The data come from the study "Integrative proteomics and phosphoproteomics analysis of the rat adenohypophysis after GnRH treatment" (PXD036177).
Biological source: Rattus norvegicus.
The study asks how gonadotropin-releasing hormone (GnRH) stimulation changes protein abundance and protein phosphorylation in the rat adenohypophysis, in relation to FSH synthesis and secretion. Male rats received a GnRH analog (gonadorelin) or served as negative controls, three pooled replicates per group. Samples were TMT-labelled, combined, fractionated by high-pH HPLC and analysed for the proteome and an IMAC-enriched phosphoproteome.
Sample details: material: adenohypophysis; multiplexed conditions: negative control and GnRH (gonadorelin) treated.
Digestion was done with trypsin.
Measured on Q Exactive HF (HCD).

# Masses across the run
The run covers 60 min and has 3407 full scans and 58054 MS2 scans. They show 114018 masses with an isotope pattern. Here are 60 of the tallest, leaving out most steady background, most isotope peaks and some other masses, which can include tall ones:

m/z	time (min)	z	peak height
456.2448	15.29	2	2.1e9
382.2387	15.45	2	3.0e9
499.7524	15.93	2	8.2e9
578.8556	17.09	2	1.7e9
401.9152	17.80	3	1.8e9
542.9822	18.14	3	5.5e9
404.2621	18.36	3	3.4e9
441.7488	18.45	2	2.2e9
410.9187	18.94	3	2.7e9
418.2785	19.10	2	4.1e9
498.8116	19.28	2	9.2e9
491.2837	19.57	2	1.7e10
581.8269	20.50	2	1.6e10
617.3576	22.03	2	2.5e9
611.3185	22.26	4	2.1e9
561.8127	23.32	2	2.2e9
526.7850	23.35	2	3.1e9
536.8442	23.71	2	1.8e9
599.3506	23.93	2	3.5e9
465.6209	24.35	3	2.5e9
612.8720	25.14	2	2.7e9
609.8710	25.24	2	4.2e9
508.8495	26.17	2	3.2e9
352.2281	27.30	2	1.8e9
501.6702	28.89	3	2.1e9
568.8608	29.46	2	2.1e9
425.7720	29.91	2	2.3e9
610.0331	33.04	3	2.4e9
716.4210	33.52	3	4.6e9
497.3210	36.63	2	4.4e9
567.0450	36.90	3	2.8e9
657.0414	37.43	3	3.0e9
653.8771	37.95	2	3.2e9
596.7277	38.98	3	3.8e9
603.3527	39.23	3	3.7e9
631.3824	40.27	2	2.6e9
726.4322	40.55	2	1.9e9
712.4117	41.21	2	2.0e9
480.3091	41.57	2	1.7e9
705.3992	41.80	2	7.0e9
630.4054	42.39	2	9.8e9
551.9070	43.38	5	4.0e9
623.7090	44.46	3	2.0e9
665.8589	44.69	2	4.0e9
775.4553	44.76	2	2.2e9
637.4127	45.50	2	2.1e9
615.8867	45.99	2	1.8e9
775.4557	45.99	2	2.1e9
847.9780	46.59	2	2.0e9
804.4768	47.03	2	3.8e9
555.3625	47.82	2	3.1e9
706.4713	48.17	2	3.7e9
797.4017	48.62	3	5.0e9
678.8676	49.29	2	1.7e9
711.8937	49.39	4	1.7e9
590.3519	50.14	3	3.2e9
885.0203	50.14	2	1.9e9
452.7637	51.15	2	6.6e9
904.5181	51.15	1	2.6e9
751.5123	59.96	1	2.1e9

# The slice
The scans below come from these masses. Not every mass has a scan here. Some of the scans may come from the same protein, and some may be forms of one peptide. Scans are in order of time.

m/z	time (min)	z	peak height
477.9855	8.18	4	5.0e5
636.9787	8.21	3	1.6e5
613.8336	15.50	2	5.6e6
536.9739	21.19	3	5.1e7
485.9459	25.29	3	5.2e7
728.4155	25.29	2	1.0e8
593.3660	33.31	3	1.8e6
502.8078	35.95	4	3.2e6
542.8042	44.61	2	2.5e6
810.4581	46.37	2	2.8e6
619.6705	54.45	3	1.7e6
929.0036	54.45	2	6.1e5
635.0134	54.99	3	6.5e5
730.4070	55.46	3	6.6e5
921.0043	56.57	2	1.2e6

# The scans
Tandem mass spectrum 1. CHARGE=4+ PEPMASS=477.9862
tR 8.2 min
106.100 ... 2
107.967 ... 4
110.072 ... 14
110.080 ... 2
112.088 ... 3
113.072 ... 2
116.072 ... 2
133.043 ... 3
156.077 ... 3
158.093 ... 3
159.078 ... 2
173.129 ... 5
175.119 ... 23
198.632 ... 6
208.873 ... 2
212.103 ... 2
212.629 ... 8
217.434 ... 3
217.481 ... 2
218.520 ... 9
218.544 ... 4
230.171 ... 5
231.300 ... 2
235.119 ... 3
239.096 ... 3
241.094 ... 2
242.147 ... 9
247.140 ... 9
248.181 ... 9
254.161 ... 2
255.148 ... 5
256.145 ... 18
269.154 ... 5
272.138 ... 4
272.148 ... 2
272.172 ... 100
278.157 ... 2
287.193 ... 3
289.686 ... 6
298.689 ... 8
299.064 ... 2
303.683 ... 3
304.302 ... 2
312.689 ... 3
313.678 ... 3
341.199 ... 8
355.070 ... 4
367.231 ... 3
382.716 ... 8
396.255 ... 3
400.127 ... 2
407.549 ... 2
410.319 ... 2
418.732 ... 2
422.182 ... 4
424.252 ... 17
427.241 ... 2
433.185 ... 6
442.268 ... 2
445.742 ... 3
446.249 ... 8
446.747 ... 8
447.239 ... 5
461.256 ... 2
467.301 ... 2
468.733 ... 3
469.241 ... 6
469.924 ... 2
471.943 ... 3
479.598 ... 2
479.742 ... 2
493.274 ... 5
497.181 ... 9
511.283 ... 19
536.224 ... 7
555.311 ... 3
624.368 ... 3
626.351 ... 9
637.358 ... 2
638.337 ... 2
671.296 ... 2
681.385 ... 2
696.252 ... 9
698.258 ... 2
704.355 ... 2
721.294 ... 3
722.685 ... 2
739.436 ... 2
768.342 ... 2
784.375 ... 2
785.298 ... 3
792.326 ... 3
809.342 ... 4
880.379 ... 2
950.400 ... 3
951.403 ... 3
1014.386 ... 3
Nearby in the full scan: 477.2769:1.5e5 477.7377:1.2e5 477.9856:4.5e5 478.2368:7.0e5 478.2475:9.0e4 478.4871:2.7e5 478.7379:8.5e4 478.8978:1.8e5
Likeliest peptide: [TMT6plex]-GHSLGTASSNPHM[Oxidation]DPR - firm, 99%
Source protein: Deubiquitinating protein VCPIP1 (Vcpip1, Q8CF97)
Assignments: 110.072 [immonium H], 112.088 [immonium R-NH3], 158.093 [y1-NH3], 159.078 [int(GT)], 175.119 [y1], 212.103 [int(NP)], 212.629 [b2 2+], 230.171 [intact tag], 235.119 [int(PH)], 247.140 [b3-H2O 2+], 254.161 [y2-H2O], 255.148 [y2-NH3], 256.145 [b3 2+], 272.172 [y2], 287.193 [b1], 303.683 [b4-H2O 2+], 312.689 [b4 2+], 341.199 [b5 2+], 382.716 [b6-H2O 2+], 396.255 [a2], 400.127 [int(HM[Oxidation]D)], 424.252 [b2], 427.241 [b7 2+], 433.185 [y7-NH3 2+], 493.274 [b3-H2O], 497.181 [int(PHM[Oxidation]D)], 511.283 [b3], 624.368 [b4], 671.296 [y5], 681.385 [b5], 768.342 [y6], 951.403 [y8-H2O]
Likely also present: [TMT6plex]-HTSALC[Carbamidomethyl]NSC[Carbamidomethyl]R, charge 3, m/z 478.90; its peaks: 422.182 [y3], 536.224 [y4], 555.311 [b3], 626.351 [b4], 696.252 [y5], 739.436 [b5], 809.342 [y6], 880.379 [y7]

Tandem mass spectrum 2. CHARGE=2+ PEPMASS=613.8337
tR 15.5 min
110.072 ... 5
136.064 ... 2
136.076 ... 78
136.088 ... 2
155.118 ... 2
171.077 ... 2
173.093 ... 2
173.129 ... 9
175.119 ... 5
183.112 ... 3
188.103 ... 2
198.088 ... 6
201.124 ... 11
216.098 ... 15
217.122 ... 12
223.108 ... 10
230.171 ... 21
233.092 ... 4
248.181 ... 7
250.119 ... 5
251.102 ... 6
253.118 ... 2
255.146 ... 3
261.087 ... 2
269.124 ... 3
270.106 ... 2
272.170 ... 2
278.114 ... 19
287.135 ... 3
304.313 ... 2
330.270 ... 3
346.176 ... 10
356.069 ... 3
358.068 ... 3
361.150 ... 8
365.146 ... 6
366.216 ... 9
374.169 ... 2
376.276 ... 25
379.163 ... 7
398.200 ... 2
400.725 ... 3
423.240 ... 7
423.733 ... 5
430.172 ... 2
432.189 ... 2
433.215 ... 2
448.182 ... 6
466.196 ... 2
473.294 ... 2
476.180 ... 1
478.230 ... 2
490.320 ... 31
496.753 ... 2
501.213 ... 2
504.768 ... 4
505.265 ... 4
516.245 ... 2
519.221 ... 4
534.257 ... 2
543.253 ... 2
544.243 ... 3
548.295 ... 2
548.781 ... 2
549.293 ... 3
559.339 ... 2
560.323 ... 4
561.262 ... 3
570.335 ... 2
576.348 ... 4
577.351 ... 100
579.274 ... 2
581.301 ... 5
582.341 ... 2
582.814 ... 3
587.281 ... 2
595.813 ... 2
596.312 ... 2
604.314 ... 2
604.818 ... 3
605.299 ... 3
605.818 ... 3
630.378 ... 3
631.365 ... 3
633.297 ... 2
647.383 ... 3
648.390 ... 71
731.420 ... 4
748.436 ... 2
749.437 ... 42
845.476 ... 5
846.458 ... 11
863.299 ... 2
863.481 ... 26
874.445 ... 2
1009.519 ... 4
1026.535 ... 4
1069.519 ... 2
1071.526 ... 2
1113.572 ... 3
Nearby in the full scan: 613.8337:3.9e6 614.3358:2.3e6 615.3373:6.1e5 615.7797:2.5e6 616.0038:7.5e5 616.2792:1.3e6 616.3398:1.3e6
Likeliest peptide: LSYNTASNK[TMT6plex] - firm, 99%
Source protein: Large ribosomal subunit protein eL34 (Rpl34, A6HVR9)
Assignments: 136.076 [immonium Y], 173.093 [int(TA)], 173.129 [a2], 183.112 [b2-H2O], 188.103 [int(NT-CO)], 198.088 [int(NT-H2O)], 201.124 [b2], 216.098 [int(NT)], 223.108 [int(SY-CO)], 230.171 [intact tag], 233.092 [int(SY-H2O)], 250.119 [int(YN-CO)], 251.102 [int(SY)], 269.124 [int(NTA-H2O)], 278.114 [int(YN)], 287.135 [int(NTA)], 346.176 [b3-H2O], 361.150 [int(YNT-H2O)], 365.146 [int(SYN)], 366.216 [y5-H2O 2+], 374.169 [int(NTAS)], 376.276 [y1], 379.163 [int(YNT)], 423.240 [y6-H2O 2+], 423.733 [y6-NH3 2+], 466.196 [int(SYNT)], 473.294 [y2-NH3], 478.230 [b4], 490.320 [y2], 504.768 [y7-H2O 2+], 505.265 [y7-NH3 2+], 548.781 [y8-NH3 2+], 559.339 [y3-H2O], 560.323 [y3-NH3], 561.262 [b5-H2O], 577.351 [y3], 579.274 [b5], 630.378 [y4-H2O], 631.365 [y4-NH3], 648.390 [y4], 731.420 [y5-H2O], 749.437 [y5], 845.476 [y6-H2O], 846.458 [y6-NH3], 863.481 [y6], 1009.519 [y7-NH3], 1026.535 [y7], 1113.572 [y8]

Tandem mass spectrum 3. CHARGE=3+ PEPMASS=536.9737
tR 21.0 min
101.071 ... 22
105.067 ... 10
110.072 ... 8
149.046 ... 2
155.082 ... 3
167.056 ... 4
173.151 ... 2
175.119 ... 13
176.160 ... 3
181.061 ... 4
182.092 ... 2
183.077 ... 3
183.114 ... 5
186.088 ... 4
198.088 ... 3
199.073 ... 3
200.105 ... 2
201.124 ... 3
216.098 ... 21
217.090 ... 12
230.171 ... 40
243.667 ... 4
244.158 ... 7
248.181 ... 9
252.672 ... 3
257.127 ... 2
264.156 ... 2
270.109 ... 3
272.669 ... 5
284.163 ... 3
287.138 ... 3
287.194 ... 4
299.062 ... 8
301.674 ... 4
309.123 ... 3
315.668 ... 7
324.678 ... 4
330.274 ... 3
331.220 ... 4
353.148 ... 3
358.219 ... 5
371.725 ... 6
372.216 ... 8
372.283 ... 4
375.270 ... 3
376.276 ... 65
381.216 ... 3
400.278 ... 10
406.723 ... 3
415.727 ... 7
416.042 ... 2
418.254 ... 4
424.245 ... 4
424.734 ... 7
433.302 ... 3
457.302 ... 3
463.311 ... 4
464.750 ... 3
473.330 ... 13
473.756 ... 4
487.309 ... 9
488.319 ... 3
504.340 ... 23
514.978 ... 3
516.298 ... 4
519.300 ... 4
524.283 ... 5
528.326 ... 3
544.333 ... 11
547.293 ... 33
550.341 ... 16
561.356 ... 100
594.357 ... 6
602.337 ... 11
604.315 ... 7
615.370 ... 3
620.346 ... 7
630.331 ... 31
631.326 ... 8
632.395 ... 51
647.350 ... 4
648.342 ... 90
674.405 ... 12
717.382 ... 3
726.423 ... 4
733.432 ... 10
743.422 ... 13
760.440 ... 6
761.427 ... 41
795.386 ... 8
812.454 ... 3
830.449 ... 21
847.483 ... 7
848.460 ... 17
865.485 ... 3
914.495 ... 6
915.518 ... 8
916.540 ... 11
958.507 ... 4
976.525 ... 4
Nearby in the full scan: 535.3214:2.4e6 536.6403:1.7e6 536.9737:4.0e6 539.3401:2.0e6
Likeliest peptide: [TMT6plex]-TSETLSQAGQK[TMT6plex] at M+1 - good, 90%
Source protein: Tumor protein D52 (Tpd52, A0ABK0LBP7)
Assignments: 101.071 [immonium Q], 183.114 [int(LS-H2O)], 186.088 [int(GQ)], 198.088 [int(SQ-H2O)], 200.105 [int(QA)], 201.124 [int(LS)], 216.098 [int(SQ)], 230.171 [intact tag], 244.158 [y2-NH3 2+], 252.672 [y2 2+], 257.127 [int(QAG)], 272.669 [y3-NH3 2+], 287.138 [int(SQA)], 331.220 [b1], 372.216 [y5-NH3 2+], 376.276 [y1], 415.727 [y6-NH3 2+], 418.254 [b2], 424.245 [y6 2+], 487.309 [y2-NH3], 504.340 [y2], 519.300 [a3], 544.333 [y3-NH3], 547.293 [b3], 561.356 [y3], 615.370 [y4-NH3], 620.346 [a4], 630.331 [b4-H2O], 632.395 [y4], 648.342 [b4], 733.432 [a5], 743.422 [b5-H2O], 760.440 [y5], 761.427 [b5], 830.449 [b6-H2O], 847.483 [y6], 848.460 [b6], 958.507 [b7-H2O], 976.525 [b7]

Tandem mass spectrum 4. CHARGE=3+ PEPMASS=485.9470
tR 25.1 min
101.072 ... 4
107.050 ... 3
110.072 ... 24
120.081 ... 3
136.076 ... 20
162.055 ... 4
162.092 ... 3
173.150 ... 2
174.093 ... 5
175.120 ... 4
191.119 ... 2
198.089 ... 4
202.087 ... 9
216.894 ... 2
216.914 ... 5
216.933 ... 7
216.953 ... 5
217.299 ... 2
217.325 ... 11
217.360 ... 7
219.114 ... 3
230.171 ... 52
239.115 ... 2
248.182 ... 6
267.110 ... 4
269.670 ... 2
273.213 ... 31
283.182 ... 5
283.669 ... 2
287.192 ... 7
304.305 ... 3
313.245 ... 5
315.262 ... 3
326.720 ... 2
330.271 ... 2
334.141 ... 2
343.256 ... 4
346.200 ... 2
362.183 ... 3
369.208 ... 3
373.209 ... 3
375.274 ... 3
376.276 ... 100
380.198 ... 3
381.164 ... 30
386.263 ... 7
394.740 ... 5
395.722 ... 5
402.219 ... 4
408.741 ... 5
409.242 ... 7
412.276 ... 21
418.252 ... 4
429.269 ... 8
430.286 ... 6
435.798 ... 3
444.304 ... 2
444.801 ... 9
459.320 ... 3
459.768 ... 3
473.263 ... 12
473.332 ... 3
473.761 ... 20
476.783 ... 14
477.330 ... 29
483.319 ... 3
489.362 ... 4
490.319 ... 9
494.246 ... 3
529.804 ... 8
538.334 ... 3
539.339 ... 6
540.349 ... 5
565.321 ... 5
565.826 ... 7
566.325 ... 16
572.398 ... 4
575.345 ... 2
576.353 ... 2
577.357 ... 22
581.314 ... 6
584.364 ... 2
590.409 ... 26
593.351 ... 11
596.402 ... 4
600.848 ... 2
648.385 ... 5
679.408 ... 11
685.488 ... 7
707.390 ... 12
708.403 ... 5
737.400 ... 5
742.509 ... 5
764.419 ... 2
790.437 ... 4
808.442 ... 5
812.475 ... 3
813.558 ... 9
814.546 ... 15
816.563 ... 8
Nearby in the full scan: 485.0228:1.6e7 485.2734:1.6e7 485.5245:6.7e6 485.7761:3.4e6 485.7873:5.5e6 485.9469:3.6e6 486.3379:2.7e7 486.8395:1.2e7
Relative to scan 2, this peptide measures about 229.17 Da heavier. The peaks in common include that scan's y1, y2, y3 and y4. Moved by the same mass: scan 2's b2 to 430.286, b4 to 707.390, b5 to 808.442.
Likeliest peptide: [TMT6plex]-LSYNTASNK[TMT6plex] - firm, 99%
Source protein: Large ribosomal subunit protein eL34 (Rpl34, A6HVR9)
Assignments: 136.076 [immonium Y], 230.171 [intact tag], 315.262 [a1], 343.256 [b1], 376.276 [y1], 412.276 [b2-H2O], 430.286 [b2], 490.319 [y2], 575.345 [b3-H2O], 577.357 [y3], 593.351 [b3], 648.385 [y4], 707.390 [b4], 790.437 [b5-H2O], 808.442 [b5]

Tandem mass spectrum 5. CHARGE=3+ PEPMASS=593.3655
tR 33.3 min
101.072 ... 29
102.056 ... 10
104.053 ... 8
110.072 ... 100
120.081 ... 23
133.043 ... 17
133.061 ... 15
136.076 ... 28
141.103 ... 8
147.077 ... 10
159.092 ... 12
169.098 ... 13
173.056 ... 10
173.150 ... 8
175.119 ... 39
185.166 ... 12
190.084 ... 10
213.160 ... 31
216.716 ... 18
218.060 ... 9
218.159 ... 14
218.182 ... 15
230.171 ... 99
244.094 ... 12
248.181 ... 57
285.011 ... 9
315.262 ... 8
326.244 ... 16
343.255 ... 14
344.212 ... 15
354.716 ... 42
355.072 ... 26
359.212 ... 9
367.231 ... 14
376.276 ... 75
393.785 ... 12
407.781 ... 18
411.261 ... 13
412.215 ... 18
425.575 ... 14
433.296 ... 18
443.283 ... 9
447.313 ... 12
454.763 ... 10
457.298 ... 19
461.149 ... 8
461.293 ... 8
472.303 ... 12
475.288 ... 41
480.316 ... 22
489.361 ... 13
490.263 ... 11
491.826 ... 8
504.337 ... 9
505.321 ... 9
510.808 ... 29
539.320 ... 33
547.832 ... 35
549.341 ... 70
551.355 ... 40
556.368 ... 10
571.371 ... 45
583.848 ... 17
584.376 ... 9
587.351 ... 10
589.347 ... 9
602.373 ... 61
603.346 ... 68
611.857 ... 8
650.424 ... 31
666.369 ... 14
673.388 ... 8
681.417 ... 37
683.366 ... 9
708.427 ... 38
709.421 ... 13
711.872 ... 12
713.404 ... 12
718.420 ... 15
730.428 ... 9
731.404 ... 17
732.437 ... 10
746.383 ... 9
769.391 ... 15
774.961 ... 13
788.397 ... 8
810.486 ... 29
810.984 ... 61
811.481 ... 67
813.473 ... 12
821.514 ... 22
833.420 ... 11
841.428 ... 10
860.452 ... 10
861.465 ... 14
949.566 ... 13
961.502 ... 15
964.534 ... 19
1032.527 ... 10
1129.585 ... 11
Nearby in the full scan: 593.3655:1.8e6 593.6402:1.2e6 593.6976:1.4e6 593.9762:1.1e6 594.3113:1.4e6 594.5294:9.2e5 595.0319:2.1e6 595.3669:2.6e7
Likeliest peptide: [TMT6plex]-LNK[TMT6plex]PADFTGK[TMT6plex] - firm, 99%
Source protein: Dimethylglycine dehydrogenase, mitochondrial (Dmgdh, Q63342)
Assignments: 120.081 [immonium F], 230.171 [intact tag], 315.262 [a1], 343.255 [b1], 376.276 [y1], 407.781 [b3 2+], 433.296 [y2], 457.298 [b2], 491.826 [b5 2+], 549.341 [b6 2+], 681.417 [y4], 709.421 [y9-H2O 2+], 718.420 [y9 2+], 964.534 [y7]

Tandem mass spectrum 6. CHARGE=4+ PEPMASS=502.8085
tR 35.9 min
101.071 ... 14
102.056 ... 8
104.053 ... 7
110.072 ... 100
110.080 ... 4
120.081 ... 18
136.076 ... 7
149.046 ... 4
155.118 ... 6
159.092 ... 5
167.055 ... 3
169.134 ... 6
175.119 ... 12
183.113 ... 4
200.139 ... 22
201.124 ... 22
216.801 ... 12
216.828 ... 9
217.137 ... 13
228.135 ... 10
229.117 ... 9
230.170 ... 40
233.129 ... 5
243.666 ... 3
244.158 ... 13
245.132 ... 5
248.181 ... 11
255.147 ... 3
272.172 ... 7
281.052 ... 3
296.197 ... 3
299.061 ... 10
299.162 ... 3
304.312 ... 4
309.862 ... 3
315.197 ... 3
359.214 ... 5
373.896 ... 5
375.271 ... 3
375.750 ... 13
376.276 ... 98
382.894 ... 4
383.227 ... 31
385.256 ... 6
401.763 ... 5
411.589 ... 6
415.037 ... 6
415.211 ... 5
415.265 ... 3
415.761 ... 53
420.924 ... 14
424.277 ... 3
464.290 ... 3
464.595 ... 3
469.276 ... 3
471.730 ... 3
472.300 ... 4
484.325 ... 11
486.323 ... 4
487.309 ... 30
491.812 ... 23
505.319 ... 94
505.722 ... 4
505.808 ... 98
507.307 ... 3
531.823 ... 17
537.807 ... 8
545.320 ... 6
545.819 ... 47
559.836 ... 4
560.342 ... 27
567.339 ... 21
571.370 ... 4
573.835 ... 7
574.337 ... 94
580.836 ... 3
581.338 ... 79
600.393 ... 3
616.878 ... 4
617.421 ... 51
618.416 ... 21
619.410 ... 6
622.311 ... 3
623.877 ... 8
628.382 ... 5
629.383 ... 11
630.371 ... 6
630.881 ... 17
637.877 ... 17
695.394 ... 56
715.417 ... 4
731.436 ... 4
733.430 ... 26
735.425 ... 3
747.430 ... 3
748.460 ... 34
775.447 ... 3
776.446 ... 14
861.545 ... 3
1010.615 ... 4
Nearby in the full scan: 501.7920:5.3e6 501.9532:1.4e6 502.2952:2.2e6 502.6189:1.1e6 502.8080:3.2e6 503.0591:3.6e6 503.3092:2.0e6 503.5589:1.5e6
Likeliest peptide: [TMT6plex]-K[TMT6plex]YPYHLMLQK[TMT6plex] - firm, 99%
Source protein: E3 ubiquitin-protein ligase HUWE1 (Huwe1, P51593)
Assignments: 101.071 [immonium Q], 104.053 [immonium M], 110.072 [immonium H], 136.076 [immonium Y], 217.137 [int(LM-CO)], 230.170 [intact tag], 244.158 [y2-NH3 2+], 245.132 [int(LM)], 375.750 [b2 2+], 376.276 [y1], 383.227 [b5 3+], 415.761 [b3-NH3 2+], 420.924 [b6 3+], 424.277 [b3 2+], 486.323 [y2-H2O], 487.309 [y2-NH3], 505.808 [b4 2+], 574.337 [b5 2+], 581.338 [y7 2+], 600.393 [y3-NH3], 617.421 [y3], 630.881 [b6 2+], 731.436 [y4-NH3], 748.460 [y4], 861.545 [y5], 1010.615 [b4]

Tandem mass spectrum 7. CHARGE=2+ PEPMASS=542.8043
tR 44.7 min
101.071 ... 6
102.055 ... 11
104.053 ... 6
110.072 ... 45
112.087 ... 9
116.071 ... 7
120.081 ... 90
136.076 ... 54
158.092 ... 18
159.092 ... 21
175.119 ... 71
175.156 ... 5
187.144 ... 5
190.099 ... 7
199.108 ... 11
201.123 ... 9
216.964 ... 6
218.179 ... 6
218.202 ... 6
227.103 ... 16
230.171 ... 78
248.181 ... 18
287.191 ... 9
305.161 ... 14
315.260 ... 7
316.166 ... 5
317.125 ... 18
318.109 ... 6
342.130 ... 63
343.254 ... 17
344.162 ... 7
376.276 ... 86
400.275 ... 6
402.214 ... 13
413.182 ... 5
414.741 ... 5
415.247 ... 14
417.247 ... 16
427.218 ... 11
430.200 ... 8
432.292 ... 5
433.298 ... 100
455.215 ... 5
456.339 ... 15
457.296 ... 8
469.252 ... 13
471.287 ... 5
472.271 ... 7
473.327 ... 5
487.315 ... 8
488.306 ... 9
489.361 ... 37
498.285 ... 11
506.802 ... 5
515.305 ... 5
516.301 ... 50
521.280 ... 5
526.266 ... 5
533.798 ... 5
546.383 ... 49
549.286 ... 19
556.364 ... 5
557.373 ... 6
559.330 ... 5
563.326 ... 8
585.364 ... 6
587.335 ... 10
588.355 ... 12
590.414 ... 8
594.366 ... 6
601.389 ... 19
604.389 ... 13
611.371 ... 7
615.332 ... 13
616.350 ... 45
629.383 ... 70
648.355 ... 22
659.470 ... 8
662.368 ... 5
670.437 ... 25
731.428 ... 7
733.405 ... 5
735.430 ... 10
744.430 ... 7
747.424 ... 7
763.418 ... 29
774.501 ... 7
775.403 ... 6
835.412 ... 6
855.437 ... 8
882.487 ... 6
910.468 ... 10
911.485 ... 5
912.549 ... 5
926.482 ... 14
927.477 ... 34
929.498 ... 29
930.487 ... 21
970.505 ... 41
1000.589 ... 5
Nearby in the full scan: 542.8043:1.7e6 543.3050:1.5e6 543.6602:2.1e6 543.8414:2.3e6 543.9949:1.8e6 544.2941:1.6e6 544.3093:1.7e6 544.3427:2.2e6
Likeliest peptide: [TMT6plex]-GLSEFFR - firm, 99%
Source protein: Retrotransposon Gag like 5 (Rtl5, A0A8I6A865)
Assignments: 102.055 [immonium E], 112.087 [immonium R-NH3], 120.081 [immonium F], 158.092 [y1-NH3], 175.119 [y1], 230.171 [intact tag], 287.191 [b1], 305.161 [y2-NH3], 400.275 [b2], 469.252 [y3], 533.798 [precursor-H2O 2+], 588.355 [a4], 616.350 [b4], 763.418 [b5]
Likely also present: [TMT6plex]-GQTIPEDILGK[TMT6plex], charge 3, m/z 543.66; its peaks: 376.276 [y1], 415.247 [b2], 433.298 [y2], 516.301 [b3], 546.383 [y3], 629.383 [b4], 970.505 [b7], 1000.589 [y7]

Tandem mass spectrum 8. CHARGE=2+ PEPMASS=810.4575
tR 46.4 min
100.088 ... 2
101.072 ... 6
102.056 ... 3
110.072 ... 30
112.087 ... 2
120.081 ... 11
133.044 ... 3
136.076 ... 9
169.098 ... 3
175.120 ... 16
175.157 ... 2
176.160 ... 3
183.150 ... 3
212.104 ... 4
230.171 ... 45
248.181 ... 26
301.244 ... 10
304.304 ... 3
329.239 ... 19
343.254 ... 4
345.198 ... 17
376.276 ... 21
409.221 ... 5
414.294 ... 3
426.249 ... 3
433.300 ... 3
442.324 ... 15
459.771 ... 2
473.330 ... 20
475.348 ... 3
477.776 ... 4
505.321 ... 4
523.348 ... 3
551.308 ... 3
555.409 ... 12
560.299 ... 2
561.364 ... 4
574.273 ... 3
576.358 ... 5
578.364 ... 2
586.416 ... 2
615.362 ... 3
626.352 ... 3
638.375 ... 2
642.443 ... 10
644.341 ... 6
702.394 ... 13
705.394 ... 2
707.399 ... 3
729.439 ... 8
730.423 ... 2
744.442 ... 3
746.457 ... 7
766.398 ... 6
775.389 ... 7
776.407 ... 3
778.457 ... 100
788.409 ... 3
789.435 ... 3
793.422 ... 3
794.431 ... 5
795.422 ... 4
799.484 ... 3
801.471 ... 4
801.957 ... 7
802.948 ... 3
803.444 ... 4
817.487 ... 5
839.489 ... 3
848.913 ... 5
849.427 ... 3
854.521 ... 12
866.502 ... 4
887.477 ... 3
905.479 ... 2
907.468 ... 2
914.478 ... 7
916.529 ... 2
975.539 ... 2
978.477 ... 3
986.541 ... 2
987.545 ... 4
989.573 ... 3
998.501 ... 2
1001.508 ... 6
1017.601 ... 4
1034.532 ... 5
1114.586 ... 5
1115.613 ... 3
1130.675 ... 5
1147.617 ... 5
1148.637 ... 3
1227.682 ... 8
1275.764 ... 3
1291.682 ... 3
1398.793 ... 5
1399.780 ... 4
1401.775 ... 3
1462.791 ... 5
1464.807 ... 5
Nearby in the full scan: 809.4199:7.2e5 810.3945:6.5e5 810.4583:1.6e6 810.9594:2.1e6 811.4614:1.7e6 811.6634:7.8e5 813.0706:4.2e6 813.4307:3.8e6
Likeliest peptide: [TMT6plex]-VLLSPDYLPAM[Oxidation]R - firm, 99%
Source protein: E3 ubiquitin-protein ligase HUWE1 (Huwe1, P51593)
Assignments: 112.087 [immonium R-NH3], 136.076 [immonium Y], 175.120 [y1], 230.171 [intact tag], 301.244 [a1], 329.239 [b1], 426.249 [y4-CH4SO], 442.324 [b2], 555.409 [b3], 642.443 [b4], 702.394 [y6-CH4SO], 766.398 [y6], 778.457 [precursor-CH4SO 2+], 801.957 [precursor-NH3 2+], 854.521 [b6], 914.478 [y8-CH4SO], 978.477 [y8], 1001.508 [y9-CH4SO], 1017.601 [b7], 1130.675 [b8], 1227.682 [y11-CH4SO], 1291.682 [y11]

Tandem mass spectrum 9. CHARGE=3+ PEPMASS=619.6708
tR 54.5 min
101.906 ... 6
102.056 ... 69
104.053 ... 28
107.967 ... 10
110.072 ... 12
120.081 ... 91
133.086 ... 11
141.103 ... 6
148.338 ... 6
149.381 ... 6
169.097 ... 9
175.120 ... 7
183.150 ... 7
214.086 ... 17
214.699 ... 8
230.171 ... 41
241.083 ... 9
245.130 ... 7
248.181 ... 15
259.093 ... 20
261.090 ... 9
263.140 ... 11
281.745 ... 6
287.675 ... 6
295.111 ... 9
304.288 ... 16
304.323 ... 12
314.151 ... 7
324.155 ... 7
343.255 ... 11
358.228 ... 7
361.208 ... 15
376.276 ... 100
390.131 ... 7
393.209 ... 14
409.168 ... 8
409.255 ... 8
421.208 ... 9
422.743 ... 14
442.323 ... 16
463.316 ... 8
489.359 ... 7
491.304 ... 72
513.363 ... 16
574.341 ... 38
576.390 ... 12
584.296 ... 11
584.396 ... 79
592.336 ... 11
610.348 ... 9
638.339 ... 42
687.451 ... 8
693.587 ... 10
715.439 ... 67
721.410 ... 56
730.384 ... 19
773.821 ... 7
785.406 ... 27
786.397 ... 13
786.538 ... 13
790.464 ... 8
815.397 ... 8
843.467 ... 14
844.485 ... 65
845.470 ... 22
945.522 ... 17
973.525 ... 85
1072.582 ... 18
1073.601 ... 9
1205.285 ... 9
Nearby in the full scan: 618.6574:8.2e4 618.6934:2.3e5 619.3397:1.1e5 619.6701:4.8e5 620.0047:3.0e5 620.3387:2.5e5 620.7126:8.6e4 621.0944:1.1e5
Likeliest peptide: [TMT6plex]-LVAAMEEVFM[Oxidation]DK[TMT6plex] - firm, 99%
Source protein: Deubiquitinating protein VCPIP1 (Vcpip1, Q8CF97)
Assignments: 102.056 [immonium E], 104.053 [immonium M], 120.081 [immonium F], 230.171 [intact tag], 241.083 [int(EE-H2O)], 259.093 [int(EE)], 261.090 [int(ME)], 295.111 [int(FM[Oxidation])], 343.255 [b1], 361.208 [y4-CH4SO 2+], 376.276 [y1], 390.131 [int(MEE)], 393.209 [y4 2+], 442.323 [b2], 491.304 [y2], 513.363 [b3], 574.341 [y3-CH4SO], 584.396 [b4], 638.339 [y3], 715.439 [b5], 721.410 [y4-CH4SO], 785.406 [y4], 844.485 [b6], 973.525 [b7], 1072.582 [b8]

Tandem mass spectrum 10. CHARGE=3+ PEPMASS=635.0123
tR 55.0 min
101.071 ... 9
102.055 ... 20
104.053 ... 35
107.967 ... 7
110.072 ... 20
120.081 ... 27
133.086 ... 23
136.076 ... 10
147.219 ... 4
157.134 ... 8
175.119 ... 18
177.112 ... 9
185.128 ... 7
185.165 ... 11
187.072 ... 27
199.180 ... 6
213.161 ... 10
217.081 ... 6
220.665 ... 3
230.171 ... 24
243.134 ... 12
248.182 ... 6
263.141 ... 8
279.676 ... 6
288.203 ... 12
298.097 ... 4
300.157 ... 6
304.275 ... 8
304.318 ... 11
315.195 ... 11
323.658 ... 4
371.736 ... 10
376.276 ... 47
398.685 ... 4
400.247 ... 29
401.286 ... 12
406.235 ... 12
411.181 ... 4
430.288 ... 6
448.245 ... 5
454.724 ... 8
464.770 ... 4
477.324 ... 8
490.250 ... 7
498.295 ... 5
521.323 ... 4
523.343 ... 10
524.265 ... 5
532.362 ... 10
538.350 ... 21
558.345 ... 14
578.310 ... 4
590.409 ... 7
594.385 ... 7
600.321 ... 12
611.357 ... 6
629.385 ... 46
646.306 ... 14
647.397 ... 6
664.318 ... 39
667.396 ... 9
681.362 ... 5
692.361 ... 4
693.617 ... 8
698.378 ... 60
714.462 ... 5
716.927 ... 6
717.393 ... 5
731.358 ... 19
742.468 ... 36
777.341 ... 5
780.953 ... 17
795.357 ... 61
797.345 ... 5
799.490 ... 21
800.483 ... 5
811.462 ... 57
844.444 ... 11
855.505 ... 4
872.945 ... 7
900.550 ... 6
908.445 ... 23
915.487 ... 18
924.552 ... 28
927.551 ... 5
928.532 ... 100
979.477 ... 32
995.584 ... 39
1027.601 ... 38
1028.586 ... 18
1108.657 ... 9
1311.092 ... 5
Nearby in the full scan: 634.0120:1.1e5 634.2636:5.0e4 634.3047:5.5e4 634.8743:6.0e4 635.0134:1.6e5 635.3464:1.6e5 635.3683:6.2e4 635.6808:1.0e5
Likeliest peptide: [TMT6plex]-M[Oxidation]AESMLAILC[Carbamidomethyl]HILR - firm, 99%
Source protein: E3 ubiquitin-protein ligase HUWE1 (Huwe1, P51593)
Assignments: 102.055 [immonium E], 104.053 [immonium M], 110.072 [immonium H], 175.119 [y1], 230.171 [intact tag], 288.203 [y2], 401.286 [y3], 406.235 [y6 2+], 411.181 [int(LC[Carbamidomethyl]H)], 448.245 [b2], 498.295 [y8 2+], 521.323 [y4-NH3], 524.265 [int(ILC[Carbamidomethyl]H)], 538.350 [y4], 600.321 [b4-CH4SO], 646.306 [b4-H2O], 664.318 [b4], 698.378 [y5], 731.358 [b5-CH4SO], 777.341 [b5-H2O], 795.357 [b5], 811.462 [y6], 844.444 [b6-CH4SO], 908.445 [b6], 915.487 [b7-CH4SO], 924.552 [y7], 979.477 [b7], 995.584 [y8], 1108.657 [y9]

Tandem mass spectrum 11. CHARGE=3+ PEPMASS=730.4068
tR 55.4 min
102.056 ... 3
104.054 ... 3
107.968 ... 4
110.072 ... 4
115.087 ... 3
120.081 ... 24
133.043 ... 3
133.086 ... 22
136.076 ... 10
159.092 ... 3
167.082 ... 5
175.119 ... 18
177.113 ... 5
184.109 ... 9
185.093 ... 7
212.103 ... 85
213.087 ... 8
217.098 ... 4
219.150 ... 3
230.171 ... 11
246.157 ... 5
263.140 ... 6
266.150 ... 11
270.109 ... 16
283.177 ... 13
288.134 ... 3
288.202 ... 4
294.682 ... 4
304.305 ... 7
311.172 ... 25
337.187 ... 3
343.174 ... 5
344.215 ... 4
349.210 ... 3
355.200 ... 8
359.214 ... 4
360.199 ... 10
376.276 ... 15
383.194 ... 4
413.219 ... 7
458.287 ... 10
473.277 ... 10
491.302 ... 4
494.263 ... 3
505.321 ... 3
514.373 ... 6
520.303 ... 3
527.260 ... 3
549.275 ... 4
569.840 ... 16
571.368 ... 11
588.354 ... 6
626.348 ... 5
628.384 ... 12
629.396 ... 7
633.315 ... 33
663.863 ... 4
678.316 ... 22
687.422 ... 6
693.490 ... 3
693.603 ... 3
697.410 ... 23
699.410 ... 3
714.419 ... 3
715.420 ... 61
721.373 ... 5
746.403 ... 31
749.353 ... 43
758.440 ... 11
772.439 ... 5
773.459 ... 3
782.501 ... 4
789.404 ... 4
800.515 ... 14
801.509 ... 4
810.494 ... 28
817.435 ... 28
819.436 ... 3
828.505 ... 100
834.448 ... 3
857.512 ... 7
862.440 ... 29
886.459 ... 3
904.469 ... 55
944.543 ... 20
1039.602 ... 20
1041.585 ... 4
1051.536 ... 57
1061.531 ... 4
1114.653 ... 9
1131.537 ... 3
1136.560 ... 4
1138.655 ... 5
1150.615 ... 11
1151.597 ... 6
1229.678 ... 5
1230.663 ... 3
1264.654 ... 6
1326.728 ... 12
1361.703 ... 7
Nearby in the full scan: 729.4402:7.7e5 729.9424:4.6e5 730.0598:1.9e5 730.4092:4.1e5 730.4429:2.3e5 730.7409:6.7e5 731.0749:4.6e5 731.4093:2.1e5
Likeliest peptide: [TMT6plex]-EVLGSLPNVFSALC[Carbamidomethyl]LNAR - firm, 99%
Source protein: E3 ubiquitin-protein ligase HUWE1 (Huwe1, P51593)
Assignments: 102.056 [immonium E], 120.081 [immonium F], 133.043 [immonium C(cam)], 175.119 [y1], 184.109 [int(PN-CO)], 212.103 [int(PN)], 230.171 [intact tag], 246.157 [y2], 311.172 [int(PNV)], 343.174 [y3-NH3], 355.200 [int(GSLP)], 359.214 [b1], 360.199 [y3], 458.287 [b2], 473.277 [y4], 571.368 [b3], 628.384 [b4], 633.315 [y5], 687.422 [a5], 697.410 [b5-H2O], 715.420 [b5], 746.403 [y6], 800.515 [a6], 810.494 [b6-H2O], 817.435 [y7], 828.505 [b6], 886.459 [y8-H2O], 904.469 [y8], 1039.602 [b8], 1051.536 [y9], 1138.655 [b9], 1150.615 [y10], 1264.654 [y11], 1361.703 [y12]
Likely also present: [TMT6plex]-NPANYFAEVEQMAFDPSNMPPGIEPSPDK[TMT6plex], charge 5, m/z 730.96; its peaks: 376.276 [y1], 491.302 [y2], 588.354 [y3], 626.348 [b4], 772.439 [y5], 1136.560 [b8]

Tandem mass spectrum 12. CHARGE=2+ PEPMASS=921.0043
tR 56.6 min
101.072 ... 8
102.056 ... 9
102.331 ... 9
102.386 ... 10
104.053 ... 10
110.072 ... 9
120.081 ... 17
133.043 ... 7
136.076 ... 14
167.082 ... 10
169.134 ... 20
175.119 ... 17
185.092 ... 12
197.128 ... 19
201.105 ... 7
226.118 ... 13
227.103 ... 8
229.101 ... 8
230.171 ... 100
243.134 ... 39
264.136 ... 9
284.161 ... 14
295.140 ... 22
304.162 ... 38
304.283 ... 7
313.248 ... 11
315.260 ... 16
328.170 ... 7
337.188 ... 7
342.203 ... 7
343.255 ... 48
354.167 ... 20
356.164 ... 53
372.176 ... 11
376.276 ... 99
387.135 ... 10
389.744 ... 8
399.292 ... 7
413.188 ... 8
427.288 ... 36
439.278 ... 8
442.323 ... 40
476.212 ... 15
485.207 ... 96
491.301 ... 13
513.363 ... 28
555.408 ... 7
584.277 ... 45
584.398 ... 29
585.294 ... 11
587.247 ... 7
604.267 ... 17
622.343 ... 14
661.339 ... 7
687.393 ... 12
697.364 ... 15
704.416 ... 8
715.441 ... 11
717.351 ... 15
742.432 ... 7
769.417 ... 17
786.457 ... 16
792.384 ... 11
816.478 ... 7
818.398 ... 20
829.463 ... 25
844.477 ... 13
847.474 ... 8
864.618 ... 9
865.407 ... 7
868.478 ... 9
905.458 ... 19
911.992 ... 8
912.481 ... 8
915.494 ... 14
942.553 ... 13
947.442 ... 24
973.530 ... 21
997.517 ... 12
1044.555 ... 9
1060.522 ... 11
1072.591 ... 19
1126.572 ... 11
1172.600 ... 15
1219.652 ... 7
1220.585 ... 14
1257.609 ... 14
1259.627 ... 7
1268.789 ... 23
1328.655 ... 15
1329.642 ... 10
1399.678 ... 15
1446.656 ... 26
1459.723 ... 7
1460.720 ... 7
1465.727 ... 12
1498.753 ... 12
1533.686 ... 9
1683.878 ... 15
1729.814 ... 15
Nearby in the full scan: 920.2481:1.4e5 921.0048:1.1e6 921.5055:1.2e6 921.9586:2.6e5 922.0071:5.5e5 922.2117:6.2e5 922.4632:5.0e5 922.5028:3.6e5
Relative to scan 9, this peptide measures about 16.00 Da lighter. Recurring here: scan 9's b3, b4, b5, b6, b7, b8, y1 and y2. Moved by the same mass: that scan's y3 to 622.343, y4 to 769.417.
Likeliest peptide: [TMT6plex]-LVAAMEEVFMDK[TMT6plex] - firm, 99%
Source protein: Deubiquitinating protein VCPIP1 (Vcpip1, Q8CF97)
Assignments: 102.056 [immonium E], 104.053 [immonium M], 120.081 [immonium F], 230.171 [intact tag], 315.260 [a1], 343.255 [b1], 376.276 [y1], 442.323 [b2], 491.301 [y2], 513.363 [b3], 584.398 [b4], 622.343 [y3], 715.441 [b5], 769.417 [y4], 844.477 [b6], 868.478 [y5], 911.992 [precursor-H2O 2+], 912.481 [precursor-NH3 2+], 973.530 [b7], 997.517 [y6], 1072.591 [b8], 1126.572 [y7], 1219.652 [b9], 1257.609 [y8], 1328.655 [y9], 1399.678 [y10], 1465.727 [b11], 1498.753 [y11]

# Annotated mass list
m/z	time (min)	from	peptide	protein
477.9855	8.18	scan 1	[TMT6plex]-GHSLGTASSNPHM[Oxidation]DPR	Vcpip1
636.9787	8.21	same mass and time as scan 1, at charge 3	[TMT6plex]-GHSLGTASSNPHM[Oxidation]DPR	Vcpip1
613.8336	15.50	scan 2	LSYNTASNK[TMT6plex]	Rpl34
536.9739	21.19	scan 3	[TMT6plex]-TSETLSQAGQK[TMT6plex] at M+1	Tpd52
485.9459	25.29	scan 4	[TMT6plex]-LSYNTASNK[TMT6plex]	Rpl34
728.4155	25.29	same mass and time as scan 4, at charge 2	[TMT6plex]-LSYNTASNK[TMT6plex]	Rpl34
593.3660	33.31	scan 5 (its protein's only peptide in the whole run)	[TMT6plex]-LNK[TMT6plex]PADFTGK[TMT6plex]	Dmgdh (rests on one peptide)
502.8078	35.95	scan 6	[TMT6plex]-K[TMT6plex]YPYHLMLQK[TMT6plex]	Huwe1
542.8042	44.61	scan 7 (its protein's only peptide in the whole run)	[TMT6plex]-GLSEFFR	Rtl5 (rests on one peptide)
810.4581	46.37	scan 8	[TMT6plex]-VLLSPDYLPAM[Oxidation]R	Huwe1
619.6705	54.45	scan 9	[TMT6plex]-LVAAMEEVFM[Oxidation]DK[TMT6plex]	Vcpip1
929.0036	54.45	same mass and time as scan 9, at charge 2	[TMT6plex]-LVAAMEEVFM[Oxidation]DK[TMT6plex]	Vcpip1
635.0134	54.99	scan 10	[TMT6plex]-M[Oxidation]AESMLAILC[Carbamidomethyl]HILR	Huwe1
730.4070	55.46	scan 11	[TMT6plex]-EVLGSLPNVFSALC[Carbamidomethyl]LNAR	Huwe1
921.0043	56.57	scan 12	[TMT6plex]-LVAAMEEVFMDK[TMT6plex]	Vcpip1

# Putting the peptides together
- Scans 1, 9 and 12: 2 peptides of Deubiquitinating protein VCPIP1 (Vcpip1, Q8CF97). These scans cover residues 412-423 and 1028-1043 of its 1221 residues.
- Scans 6, 8, 10 and 11: 4 peptides of E3 ubiquitin-protein ligase HUWE1 (Huwe1, P51593). These scans cover residues 675-692, 709-720, 1223-1232 and 1345-1358 of its 4454 residues.